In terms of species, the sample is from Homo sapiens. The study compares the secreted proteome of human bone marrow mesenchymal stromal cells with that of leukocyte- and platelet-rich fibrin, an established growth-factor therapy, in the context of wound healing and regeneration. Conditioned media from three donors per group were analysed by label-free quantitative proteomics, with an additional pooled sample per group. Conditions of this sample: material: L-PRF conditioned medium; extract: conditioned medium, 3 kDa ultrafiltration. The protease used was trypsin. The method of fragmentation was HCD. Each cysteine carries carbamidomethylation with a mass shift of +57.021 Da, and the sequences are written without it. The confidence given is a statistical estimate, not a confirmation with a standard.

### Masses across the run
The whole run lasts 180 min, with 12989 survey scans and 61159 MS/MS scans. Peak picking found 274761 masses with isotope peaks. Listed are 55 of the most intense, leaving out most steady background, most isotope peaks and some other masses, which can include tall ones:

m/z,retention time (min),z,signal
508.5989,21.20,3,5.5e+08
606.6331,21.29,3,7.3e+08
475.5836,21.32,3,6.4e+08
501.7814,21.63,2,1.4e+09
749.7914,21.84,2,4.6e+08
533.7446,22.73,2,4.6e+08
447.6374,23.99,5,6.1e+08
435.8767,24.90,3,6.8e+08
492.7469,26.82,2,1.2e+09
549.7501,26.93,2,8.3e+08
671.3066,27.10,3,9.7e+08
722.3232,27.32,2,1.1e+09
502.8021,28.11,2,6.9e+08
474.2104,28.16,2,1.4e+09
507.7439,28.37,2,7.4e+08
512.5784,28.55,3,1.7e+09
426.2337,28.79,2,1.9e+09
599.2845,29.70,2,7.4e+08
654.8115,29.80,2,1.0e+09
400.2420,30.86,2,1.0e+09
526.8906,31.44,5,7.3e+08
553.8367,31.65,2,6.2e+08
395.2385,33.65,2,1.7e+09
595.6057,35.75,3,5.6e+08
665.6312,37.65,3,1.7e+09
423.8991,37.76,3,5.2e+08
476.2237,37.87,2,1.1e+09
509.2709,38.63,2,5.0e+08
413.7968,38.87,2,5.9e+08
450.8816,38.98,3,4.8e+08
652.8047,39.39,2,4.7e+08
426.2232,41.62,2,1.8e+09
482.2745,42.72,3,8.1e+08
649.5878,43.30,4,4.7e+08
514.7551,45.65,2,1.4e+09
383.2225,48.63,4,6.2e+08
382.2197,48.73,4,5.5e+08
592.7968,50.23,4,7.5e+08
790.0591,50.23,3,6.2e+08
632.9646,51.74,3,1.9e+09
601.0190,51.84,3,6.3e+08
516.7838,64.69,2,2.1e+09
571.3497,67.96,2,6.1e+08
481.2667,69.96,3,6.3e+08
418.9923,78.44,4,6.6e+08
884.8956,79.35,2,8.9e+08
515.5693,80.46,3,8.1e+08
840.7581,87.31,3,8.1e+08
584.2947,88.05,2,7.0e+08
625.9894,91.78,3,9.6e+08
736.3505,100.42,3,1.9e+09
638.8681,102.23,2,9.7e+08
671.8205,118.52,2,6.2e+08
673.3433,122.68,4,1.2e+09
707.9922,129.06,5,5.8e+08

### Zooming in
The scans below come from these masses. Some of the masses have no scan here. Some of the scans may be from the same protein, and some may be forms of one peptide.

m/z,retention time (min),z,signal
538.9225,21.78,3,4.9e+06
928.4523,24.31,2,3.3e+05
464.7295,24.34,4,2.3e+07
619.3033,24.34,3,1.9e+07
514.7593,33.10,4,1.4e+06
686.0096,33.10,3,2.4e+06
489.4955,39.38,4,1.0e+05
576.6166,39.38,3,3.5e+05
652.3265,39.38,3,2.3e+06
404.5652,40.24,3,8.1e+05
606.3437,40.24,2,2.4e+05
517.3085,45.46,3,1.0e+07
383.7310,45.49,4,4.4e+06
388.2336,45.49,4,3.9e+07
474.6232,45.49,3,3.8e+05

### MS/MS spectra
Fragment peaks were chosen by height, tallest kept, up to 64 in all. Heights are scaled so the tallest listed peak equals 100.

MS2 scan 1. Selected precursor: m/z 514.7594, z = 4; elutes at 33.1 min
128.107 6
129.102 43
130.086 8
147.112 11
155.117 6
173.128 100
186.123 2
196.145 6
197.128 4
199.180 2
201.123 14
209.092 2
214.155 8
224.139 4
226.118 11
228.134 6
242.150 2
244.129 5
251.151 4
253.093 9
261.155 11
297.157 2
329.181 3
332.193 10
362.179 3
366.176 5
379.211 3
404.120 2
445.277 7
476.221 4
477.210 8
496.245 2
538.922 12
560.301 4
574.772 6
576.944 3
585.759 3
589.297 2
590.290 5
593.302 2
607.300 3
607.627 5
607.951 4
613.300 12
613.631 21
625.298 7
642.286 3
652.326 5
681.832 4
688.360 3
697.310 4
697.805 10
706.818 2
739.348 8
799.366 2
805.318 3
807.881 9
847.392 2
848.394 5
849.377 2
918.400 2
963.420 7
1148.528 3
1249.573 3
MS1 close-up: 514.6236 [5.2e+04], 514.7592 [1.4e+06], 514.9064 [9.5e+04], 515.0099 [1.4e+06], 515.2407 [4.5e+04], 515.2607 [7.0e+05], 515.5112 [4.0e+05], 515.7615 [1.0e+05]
Annotated peaks:
y1 +K 147.112
y2 +N 261.155
y3 +A 332.193
y4 +I 445.277
y5 +D 560.301
y6 +Q 688.360
y7 +C 848.394
y8 +D 963.420
y10 +GK 1148.528
y10²⁺ 574.772
y11 +T 1249.573
y11²⁺ 625.298
y12²⁺ +I 681.832
y13²⁺ +D 739.348
y14²⁺ +H 807.881
y14³⁺ 538.922
y17³⁺ +VQI 652.326
b2 +TV 201.123
b3 +Q 329.181
y1-H2O 129.102
y1-NH3 130.086
y2-NH3 244.129
y14-NH3²⁺ 799.366
a2 173.128
int(GK) 186.123
int(QI-CO) 214.155
int(VQ) 228.134
int(QI) 242.150
int(IH) 251.151
int(HD) 253.093
int(IHD) 366.176
int(QIH) 379.211
int(DCQ) 404.120
Best hit: TVQIHDITGKDCQDIANK (confidence 0.99)
Protein: Fibrinogen gamma chain (FGG, P02679)

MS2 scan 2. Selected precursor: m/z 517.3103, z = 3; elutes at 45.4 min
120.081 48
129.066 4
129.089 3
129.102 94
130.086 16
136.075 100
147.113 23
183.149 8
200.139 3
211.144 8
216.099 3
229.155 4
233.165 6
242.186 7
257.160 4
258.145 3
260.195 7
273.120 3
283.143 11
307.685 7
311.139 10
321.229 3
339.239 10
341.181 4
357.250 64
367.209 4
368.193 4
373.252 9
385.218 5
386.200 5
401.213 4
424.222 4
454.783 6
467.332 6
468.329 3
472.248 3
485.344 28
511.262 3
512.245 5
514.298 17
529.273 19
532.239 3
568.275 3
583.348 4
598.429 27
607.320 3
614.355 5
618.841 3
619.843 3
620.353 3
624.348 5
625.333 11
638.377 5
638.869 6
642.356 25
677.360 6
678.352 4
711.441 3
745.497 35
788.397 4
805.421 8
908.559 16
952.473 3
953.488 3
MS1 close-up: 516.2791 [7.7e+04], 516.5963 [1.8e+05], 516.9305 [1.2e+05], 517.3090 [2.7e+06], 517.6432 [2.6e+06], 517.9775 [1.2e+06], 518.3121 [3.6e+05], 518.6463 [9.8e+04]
Annotated peaks:
y1 +K 147.113
y2 +L 260.195
y3 +P 357.250
y4 +K 485.344
y5 +I 598.429
y6 +F 745.497
y6²⁺ 373.252
y7 +Y 908.559
y7²⁺ 454.783
y10²⁺ +SGL 583.348
b2 +GA 129.066
b3 +K 257.160
b4 +Q 385.218
b5 +S 472.248
b6 +G 529.273
b7 +L 642.356
b8 +Y 805.421
y1-H2O 129.102
y1-NH3 130.086
y2-H2O 242.186
y3-H2O 339.239
y4-H2O 467.332
y11-H2O²⁺ 638.377
y11-NH3²⁺ 638.869
b3-H2O²⁺ 120.081
b4-H2O 367.209
b4-NH3 368.193
b6-H2O 511.262
b6-NH3 512.245
b7-H2O 624.348
b7-NH3 625.333
b8-NH3 788.397
int(PL-CO) 183.149
int(AK) 200.139
int(PL) 211.144
int(QS) 216.099
int(SGL) 258.145
int(QSG) 273.120
int(YF-CO) 283.143
int(YF) 311.139
int(QSGL) 386.200
int(KQSG) 401.213
int(LYF) 424.222
imm Y 136.075
Best hit: GAKQSGLYFIKPLK (confidence 0.99)
Protein: Fibrinogen gamma chain (FGG, P02679)

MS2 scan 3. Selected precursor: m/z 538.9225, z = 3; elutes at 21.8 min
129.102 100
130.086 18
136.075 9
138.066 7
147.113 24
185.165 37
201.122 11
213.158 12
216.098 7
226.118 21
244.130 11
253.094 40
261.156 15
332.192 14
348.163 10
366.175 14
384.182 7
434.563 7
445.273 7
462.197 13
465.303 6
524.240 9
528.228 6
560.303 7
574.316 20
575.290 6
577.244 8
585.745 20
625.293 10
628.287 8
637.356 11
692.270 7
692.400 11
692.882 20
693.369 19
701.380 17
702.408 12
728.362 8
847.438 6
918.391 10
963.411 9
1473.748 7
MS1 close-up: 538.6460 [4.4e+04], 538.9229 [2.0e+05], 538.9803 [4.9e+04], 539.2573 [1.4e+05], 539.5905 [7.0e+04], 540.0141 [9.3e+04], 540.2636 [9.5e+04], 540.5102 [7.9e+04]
Relative to scan 1, this peptide measures about 441.26 Da lighter. The peaks in common include scan 1's y1, y2, y3, y4, y5, y8 and y11²⁺.
Annotated peaks:
y1 +K 147.113
y2 +N 261.156
y3 +A 332.192
y4 +I 445.273
y5 +D 560.303
y8 +DCQ 963.411
y11²⁺ +TGK 625.293
b2 +HD 253.094
b3 +I 366.175
b5 +TG 524.240
b7²⁺ +KD 384.182
b9²⁺ +CQ 528.228
b10²⁺ +D 585.745
y1-H2O 129.102
y1-NH3 130.086
y2-NH3 244.130
b3-H2O 348.163
b10-NH3²⁺ 577.244
Best hit: HDITGKDCQDIANK (confidence 0.99)
Protein: Fibrinogen gamma chain (FGG, P02679)

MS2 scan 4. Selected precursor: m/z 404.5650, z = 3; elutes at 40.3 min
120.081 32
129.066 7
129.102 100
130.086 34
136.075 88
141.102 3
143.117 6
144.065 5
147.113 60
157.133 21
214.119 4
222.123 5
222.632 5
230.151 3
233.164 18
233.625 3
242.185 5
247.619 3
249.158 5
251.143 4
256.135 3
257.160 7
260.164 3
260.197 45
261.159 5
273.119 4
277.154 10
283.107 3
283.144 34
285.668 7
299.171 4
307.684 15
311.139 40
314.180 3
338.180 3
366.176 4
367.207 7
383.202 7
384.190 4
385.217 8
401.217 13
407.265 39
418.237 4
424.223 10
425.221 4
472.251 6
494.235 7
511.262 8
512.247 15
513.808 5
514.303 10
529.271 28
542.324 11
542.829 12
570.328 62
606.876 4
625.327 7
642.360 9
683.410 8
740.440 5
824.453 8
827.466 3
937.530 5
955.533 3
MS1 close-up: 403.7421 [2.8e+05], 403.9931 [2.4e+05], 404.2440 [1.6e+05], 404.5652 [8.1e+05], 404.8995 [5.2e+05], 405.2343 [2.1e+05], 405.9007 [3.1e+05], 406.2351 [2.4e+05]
Compared with scan 2, the neutral mass is about 338.24 Da lighter. Shared peaks include scan 2's b2, b3, b4, b5, b6, b7, y1 and y2. Moved by the same mass, divided by the ion's charge: that scan's y6 to 407.265 (y3 here), y7 to 570.328 (y4 here), y7²⁺ to 285.668 (y4²⁺ here).
Annotated peaks:
y1 +K 147.113
y2 +I 260.197
y3 +F 407.265
y4 +Y 570.328
y4²⁺ 285.668
y5 +L 683.410
y6 +G 740.440
y7 +S 827.466
y8 +Q 955.533
b2 +GA 129.066
b3 +K 257.160
b4 +Q 385.217
b5 +S 472.251
b6 +G 529.271
b7 +L 642.360
y1-H2O 129.102
y1-NH3 130.086
y2-H2O 242.185
y4-NH3²⁺ 277.154
b3-H2O²⁺ 120.081
b4-H2O 367.207
b6-H2O 511.262
b6-NH3 512.247
b6-H2O²⁺ 256.135
b7-NH3 625.327
int(FI-CO) 233.164
int(FI) 261.159
int(QSG) 273.119
int(YF-CO) 283.144
int(YF) 311.139
int(KQSG) 401.217
int(LYF) 424.223
imm Y 136.075
Best hit: GAKQSGLYFIK (confidence 0.99)
Protein: Fibrinogen gamma chain (FGG, P02679)

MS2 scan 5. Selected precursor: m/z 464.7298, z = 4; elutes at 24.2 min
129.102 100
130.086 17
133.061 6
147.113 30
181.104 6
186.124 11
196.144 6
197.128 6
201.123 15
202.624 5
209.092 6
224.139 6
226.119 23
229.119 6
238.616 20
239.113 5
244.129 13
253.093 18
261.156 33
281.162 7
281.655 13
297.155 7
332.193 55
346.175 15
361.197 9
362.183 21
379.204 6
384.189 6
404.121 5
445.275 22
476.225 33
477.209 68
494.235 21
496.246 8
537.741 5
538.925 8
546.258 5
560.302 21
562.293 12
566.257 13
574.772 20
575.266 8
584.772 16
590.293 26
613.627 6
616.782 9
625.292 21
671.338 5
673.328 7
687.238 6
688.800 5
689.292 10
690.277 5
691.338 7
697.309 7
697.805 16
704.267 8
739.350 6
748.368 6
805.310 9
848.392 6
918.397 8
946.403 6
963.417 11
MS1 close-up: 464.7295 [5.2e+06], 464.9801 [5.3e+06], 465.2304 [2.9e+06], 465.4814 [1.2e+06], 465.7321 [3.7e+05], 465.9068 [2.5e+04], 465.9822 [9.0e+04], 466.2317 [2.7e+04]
Compared with scan 1, this peptide measures about 200.12 Da lighter. Recurring here: scan 1's y4, y5, y7, y8, y10²⁺, y11²⁺, y13²⁺ and y14³⁺.
Annotated peaks:
y1 +K 147.113
y2 +N 261.156
y3 +A 332.193
y4 +I 445.275
y5 +D 560.302
y7 +CQ 848.392
y8 +D 963.417
y9²⁺ +K 546.258
y10²⁺ +G 574.772
y11²⁺ +T 625.292
y13²⁺ +DI 739.350
y14³⁺ +H 538.925
b3 +QIH 379.204
b4 +D 494.235
b10²⁺ 584.772
y1-H2O 129.102
y1-NH3 130.086
y2-NH3 244.129
y6-NH3 671.338
y9-NH3²⁺ 537.741
y10-NH3²⁺ 566.257
y11-NH3²⁺ 616.782
y12-NH3²⁺ 673.328
b2-H2O 224.139
b3-H2O 361.197
b3-NH3 362.183
b3-H2O²⁺ 181.104
b4-H2O 476.225
b4-NH3 477.209
b4-H2O²⁺ 238.616
b5-NH3 590.293
b6-NH3 691.338
b6-NH3²⁺ 346.175
b7-NH3 748.368
b9-NH3²⁺ 496.246
b12-H2O²⁺ 697.309
b12-NH3²⁺ 697.805
int(GK) 186.124
int(DI-CO) 201.123
int(DI) 229.119
int(HD) 253.093
int(DCQ) 404.121
Best hit: QIHDITGKDCQDIANK (confidence 0.99)
Protein: Fibrinogen gamma chain (FGG, P02679)

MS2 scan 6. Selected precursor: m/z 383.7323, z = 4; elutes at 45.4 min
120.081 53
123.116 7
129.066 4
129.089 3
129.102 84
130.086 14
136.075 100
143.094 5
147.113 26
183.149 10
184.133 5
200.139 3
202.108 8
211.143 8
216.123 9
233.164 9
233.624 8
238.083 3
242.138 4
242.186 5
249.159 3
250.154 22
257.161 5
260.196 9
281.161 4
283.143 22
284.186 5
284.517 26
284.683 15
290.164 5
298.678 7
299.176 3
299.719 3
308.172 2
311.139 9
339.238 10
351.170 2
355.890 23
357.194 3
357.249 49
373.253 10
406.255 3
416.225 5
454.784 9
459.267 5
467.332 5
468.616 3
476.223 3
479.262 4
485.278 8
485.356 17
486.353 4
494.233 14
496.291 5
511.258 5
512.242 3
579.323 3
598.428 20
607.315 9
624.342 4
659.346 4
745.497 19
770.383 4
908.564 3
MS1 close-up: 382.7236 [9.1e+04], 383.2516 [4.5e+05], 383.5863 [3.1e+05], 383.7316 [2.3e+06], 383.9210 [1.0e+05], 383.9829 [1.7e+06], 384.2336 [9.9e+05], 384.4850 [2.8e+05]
Against scan 2, the neutral mass is about 18.01 Da lighter. Shared peaks include that scan's y1, y2, y3, y5, y6, y6²⁺, y7 and y7²⁺. Shifted by that mass: scan 2's b6 to 511.258, b7 to 624.342.
Annotated peaks:
y1 +K 147.113
y2 +L 260.196
y3 +P 357.249
y5 +IK 598.428
y5²⁺ 299.719
y6 +F 745.497
y6²⁺ 373.253
y7 +Y 908.564
y7²⁺ 454.784
y12³⁺ 468.616
b2 +GA 129.066
b3 +K 257.161
b6 +QS(-h2o)G 511.258
b7 +L 624.342
y1-H2O 129.102
y1-NH3 130.086
y2-H2O 242.186
y3-H2O 339.238
y4-H2O 467.332
b3-H2O²⁺ 120.081
b6-NH3 494.233
b7-NH3 607.315
b8-NH3 770.383
b11-H2O²⁺ 579.323
int(PL-CO) 183.149
int(AK) 200.139
int(PL) 211.143
int(YF-CO) 283.143
int(YF) 311.139
imm Y 136.075
Best hit: GAKQS(-h2o)GLYFIKPLK (confidence 0.85)
Protein: Fibrinogen gamma chain (FGG, P02679)

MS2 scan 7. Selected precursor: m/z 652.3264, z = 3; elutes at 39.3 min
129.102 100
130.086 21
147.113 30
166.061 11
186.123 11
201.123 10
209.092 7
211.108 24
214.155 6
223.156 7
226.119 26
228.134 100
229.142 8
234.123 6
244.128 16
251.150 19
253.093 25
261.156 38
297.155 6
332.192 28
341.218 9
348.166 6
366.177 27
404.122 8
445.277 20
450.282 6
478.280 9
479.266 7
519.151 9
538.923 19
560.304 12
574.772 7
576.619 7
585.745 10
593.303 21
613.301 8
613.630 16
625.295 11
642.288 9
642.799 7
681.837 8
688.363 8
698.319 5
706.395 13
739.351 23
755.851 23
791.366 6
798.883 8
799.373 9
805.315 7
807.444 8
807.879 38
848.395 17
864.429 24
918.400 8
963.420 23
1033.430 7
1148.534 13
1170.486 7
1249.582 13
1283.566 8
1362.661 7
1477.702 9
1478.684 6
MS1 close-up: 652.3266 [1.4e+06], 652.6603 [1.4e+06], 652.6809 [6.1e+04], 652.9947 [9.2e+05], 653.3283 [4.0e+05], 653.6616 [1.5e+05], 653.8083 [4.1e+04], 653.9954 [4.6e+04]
Relative to scan 5, the neutral mass is about 99.07 Da heavier. The peaks in common include that scan's y4, y5, y7, y8, y10²⁺, y11²⁺, y13²⁺ and y14³⁺. Moved by the same mass: that scan's b3 to 478.280 (b4 here), b4 to 593.303 (b5 here).
Annotated peaks:
y1 +K 147.113
y2 +N 261.156
y3 +A 332.192
y4 +I 445.277
y5 +D 560.304
y6 +Q 688.363
y7 +C 848.395
y8 +D 963.420
y10 +GK 1148.534
y10²⁺ 574.772
y11 +T 1249.582
y11²⁺ 625.295
y12 +I 1362.661
y12²⁺ 681.837
y13 +D 1477.702
y13²⁺ 739.351
y14²⁺ +H 807.879
y14³⁺ 538.923
y15²⁺ +I 864.429
y15³⁺ 576.619
b2 +VQ 228.134
b3 +I 341.218
b4 +H 478.280
b5 +D 593.303
b5²⁺ 297.155
b6 +I 706.395
b13²⁺ 755.851
y1-H2O 129.102
y1-NH3 130.086
y2-NH3 244.128
y14-NH3²⁺ 799.373
b2-NH3 211.108
a4 450.282
int(GK) 186.123
int(IH-CO) 223.156
int(IH) 251.150
int(HD) 253.093
int(IHD) 366.177
int(DCQ) 404.122
int(DCQD) 519.151
Best hit: VQIHDITGKDCQDIANK (confidence 0.99)
Protein: Fibrinogen gamma chain (FGG, P02679)

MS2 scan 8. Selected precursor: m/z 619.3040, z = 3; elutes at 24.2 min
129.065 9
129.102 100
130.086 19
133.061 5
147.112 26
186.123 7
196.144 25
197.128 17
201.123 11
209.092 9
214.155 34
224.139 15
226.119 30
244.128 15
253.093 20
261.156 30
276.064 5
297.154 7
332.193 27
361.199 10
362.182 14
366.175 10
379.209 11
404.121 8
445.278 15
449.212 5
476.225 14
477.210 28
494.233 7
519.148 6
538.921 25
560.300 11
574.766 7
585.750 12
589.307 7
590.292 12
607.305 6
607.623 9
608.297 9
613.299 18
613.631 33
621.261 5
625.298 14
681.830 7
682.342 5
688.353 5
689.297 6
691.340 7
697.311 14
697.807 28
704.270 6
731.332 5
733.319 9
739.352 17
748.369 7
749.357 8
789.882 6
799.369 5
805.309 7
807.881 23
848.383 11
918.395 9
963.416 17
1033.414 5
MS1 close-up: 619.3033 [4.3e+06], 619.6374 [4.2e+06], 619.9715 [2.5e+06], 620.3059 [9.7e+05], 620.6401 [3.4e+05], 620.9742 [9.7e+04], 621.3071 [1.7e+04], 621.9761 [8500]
Same neutral mass as scan 5, at another charge and at about the same time. Shared peaks include scan 5's y4, y5, y7, y8, y10²⁺, y11²⁺, y13²⁺ and y14³⁺.
Annotated peaks:
y1 +K 147.112
y2 +N 261.156
y3 +A 332.193
y4 +I 445.278
y5 +D 560.300
y6 +Q 688.353
y7 +C 848.383
y8 +D 963.416
y10²⁺ +GK 574.766
y11²⁺ +T 625.298
y12²⁺ +I 681.830
y13²⁺ +D 739.352
y14²⁺ +H 807.881
y14³⁺ 538.921
b3 +QIH 379.209
b4 +D 494.233
y1-H2O 129.102
y1-NH3 130.086
y2-NH3 244.128
y14-NH3²⁺ 799.369
b2-H2O 224.139
b3-H2O 361.199
b3-NH3 362.182
b4-H2O 476.225
b4-NH3 477.210
b5-H2O 589.307
b5-NH3 590.292
b6-NH3 691.340
b7-NH3 748.369
b12-H2O²⁺ 697.311
b12-NH3²⁺ 697.807
a2 214.155
prec-H2O³⁺ 613.299
prec-NH3³⁺ 613.631
int(GK) 186.123
int(HD) 253.093
int(DC) 276.064
int(IHD) 366.175
int(DCQ) 404.121
int(DCQD) 519.148
Best hit: QIHDITGKDCQDIANK (confidence 0.99)
Protein: Fibrinogen gamma chain (FGG, P02679)

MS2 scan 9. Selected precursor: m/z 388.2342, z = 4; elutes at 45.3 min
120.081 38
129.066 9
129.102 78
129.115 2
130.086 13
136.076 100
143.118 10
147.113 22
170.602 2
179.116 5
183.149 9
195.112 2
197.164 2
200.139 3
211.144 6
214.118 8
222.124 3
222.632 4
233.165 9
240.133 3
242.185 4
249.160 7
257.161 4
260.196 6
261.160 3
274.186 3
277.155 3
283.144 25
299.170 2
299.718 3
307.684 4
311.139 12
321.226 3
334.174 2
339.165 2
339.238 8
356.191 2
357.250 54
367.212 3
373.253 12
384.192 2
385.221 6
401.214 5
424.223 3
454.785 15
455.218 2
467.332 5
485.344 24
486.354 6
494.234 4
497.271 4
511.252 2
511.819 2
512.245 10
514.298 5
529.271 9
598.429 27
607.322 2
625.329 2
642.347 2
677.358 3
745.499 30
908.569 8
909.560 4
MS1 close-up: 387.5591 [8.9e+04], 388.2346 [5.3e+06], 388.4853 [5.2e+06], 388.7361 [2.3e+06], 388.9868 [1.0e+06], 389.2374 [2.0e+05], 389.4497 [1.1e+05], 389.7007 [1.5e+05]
The same neutral mass as scan 2, in a different charge state and at about the same time. The peaks in common include scan 2's y2, y3, y4, y5, y6, y6²⁺, y7 and y7²⁺.
Annotated peaks:
y1 +K 147.113
y2 +L 260.196
y3 +P 357.250
y4 +K 485.344
y5 +I 598.429
y5²⁺ 299.718
y6 +F 745.499
y6²⁺ 373.253
y7 +Y 908.569
y7²⁺ 454.785
b2 +GA 129.066
b3 +K 257.161
b4 +Q 385.221
b6 +SG 529.271
y1-H2O 129.102
y1-NH3 130.086
y2-H2O 242.185
y3-H2O 339.238
y4-H2O 467.332
b3-NH3 240.133
b3-H2O²⁺ 120.081
b4-H2O 367.212
b6-NH3 512.245
b7-NH3 625.329
int(PL-CO) 183.149
int(AK) 200.139
int(PL) 211.144
int(FI-CO) 233.165
int(LY-CO) 249.160
int(FI) 261.160
int(LY) 277.155
int(YF-CO) 283.144
int(YF) 311.139
int(GLY) 334.174
int(KQSG) 401.214
int(LYF) 424.223
imm Y 136.076
Best hit: GAKQSGLYFIKPLK (confidence 0.99)
Protein: Fibrinogen gamma chain (FGG, P02679)

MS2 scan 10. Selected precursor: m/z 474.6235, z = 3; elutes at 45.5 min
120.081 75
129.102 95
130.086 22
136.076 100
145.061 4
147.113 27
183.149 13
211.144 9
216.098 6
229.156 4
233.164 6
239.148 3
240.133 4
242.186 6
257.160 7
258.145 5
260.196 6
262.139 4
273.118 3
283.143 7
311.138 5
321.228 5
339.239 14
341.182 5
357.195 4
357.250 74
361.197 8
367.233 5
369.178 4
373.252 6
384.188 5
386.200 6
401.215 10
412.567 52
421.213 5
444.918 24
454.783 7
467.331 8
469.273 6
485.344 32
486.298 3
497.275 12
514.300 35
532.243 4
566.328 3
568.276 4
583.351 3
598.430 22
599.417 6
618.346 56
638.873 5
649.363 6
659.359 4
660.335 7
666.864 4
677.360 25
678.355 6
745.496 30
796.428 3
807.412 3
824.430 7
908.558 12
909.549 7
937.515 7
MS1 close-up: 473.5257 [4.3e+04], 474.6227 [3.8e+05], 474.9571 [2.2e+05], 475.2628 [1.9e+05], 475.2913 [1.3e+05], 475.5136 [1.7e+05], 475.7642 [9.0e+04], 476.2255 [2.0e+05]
Against scan 9, this peptide measures about 128.06 Da lighter. The two peak together, so the shorter may have broken off the longer in the ion source. The peaks in common include scan 9's y2, y3, y4, y5, y6, y6²⁺, y7 and y7²⁺. Moved by the same mass: that scan's b4 to 257.160 (b2 here), b6 to 401.215 (b4 here).
Annotated peaks:
y1 +K 147.113
y2 +L 260.196
y3 +P 357.250
y4 +K 485.344
y5 +I 598.430
y6 +F 745.496
y6²⁺ 373.252
y7 +Y 908.558
y7²⁺ 454.783
y10²⁺ +SGL 583.351
b2 +KQ 257.160
b4 +SG 401.215
b5 +L 514.300
b6 +Y 677.360
b7 +F 824.430
b8 +I 937.515
y1-H2O 129.102
y1-NH3 130.086
y2-H2O 242.186
y3-H2O 339.239
y4-H2O 467.331
y11-NH3²⁺ 638.873
b2-H2O 239.148
b2-NH3 240.133
b2-H2O²⁺ 120.081
b4-NH3 384.188
b5-NH3 497.275
b6-NH3 660.335
a6 649.363
int(SG) 145.061
int(PL-CO) 183.149
int(PL) 211.144
int(QS) 216.098
int(SGL) 258.145
int(QSG) 273.118
int(YF-CO) 283.143
int(YF) 311.138
int(QSGL) 386.200
imm Y 136.076
Best hit: KQSGLYFIKPLK (confidence 0.99)
Protein: Fibrinogen gamma chain (FGG, P02679)

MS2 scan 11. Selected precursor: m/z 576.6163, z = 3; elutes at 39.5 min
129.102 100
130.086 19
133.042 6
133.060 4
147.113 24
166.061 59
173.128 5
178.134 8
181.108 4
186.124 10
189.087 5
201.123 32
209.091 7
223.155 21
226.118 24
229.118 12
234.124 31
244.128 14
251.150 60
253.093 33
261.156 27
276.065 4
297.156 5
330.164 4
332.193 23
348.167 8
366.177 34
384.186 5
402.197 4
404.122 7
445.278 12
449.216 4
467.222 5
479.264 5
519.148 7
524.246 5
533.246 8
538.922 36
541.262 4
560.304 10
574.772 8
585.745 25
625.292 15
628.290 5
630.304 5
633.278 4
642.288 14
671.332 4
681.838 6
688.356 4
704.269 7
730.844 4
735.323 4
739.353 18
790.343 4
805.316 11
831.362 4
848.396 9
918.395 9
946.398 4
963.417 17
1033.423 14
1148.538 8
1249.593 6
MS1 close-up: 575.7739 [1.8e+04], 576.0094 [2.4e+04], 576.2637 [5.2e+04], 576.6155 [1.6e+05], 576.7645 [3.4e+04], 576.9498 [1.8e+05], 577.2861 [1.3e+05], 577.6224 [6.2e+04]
Compared with scan 3, this peptide measures about 113.08 Da heavier. Recurring here: scan 3's y1, y2, y3, y4, y5, y8 and y11²⁺. Moved by the same mass, divided by the ion's charge: that scan's b2 to 366.177 (b3 here), b3 to 479.264 (b4 here), b10²⁺ to 642.288 (b11²⁺ here).
Annotated peaks:
y1 +K 147.113
y2 +N 261.156
y3 +A 332.193
y4 +I 445.278
y5 +D 560.304
y6 +Q 688.356
y7 +C 848.396
y8 +D 963.417
y10 +GK 1148.538
y10²⁺ 574.772
y11 +T 1249.593
y11²⁺ 625.292
y12²⁺ +I 681.838
y13²⁺ +D 739.353
y14³⁺ +H 538.922
b2 +IH 251.150
b3 +D 366.177
b4 +I 479.264
b11²⁺ 642.288
y1-H2O 129.102
y1-NH3 130.086
y2-NH3 244.128
y6-NH3 671.332
y7-NH3 831.362
y8-NH3 946.398
y13-NH3²⁺ 730.844
b3-H2O 348.167
b11-H2O²⁺ 633.278
a2 223.155
int(GK) 186.124
int(DI-CO) 201.123
int(DI) 229.118
int(HD) 253.093
int(DC) 276.065
int(DIT) 330.164
int(TGKD) 402.197
int(DCQ) 404.122
int(HDIT) 467.222
int(DCQD) 519.148
imm C(cam) 133.042
Best hit: IHDITGKDCQDIANK (confidence 0.99)
Protein: Fibrinogen gamma chain (FGG, P02679)

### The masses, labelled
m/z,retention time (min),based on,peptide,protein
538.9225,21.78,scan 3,HDITGKDCQDIANK,FGG
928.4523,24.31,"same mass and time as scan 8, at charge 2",QIHDITGKDCQDIANK,FGG
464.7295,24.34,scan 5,QIHDITGKDCQDIANK,FGG
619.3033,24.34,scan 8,QIHDITGKDCQDIANK,FGG
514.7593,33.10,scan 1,TVQIHDITGKDCQDIANK,FGG
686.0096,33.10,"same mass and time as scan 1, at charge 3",TVQIHDITGKDCQDIANK,FGG
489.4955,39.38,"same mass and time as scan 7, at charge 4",VQIHDITGKDCQDIANK,FGG
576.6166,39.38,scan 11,IHDITGKDCQDIANK,FGG
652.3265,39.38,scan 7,VQIHDITGKDCQDIANK,FGG
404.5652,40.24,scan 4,GAKQSGLYFIK,FGG
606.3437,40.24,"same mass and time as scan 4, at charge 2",GAKQSGLYFIK,FGG
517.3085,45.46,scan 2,GAKQSGLYFIKPLK,FGG
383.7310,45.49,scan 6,GAKQS(-h2o)GLYFIKPLK,FGG
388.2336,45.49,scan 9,GAKQSGLYFIKPLK,FGG
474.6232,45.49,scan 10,KQSGLYFIKPLK,FGG

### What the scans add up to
- Scans 1, 2, 3, 4, 5, 6, 7, 8, 9, 10 and 11: 8 peptides of Fibrinogen gamma chain (FGG, P02679). These scans cover residues 168-199 of its 453 residues.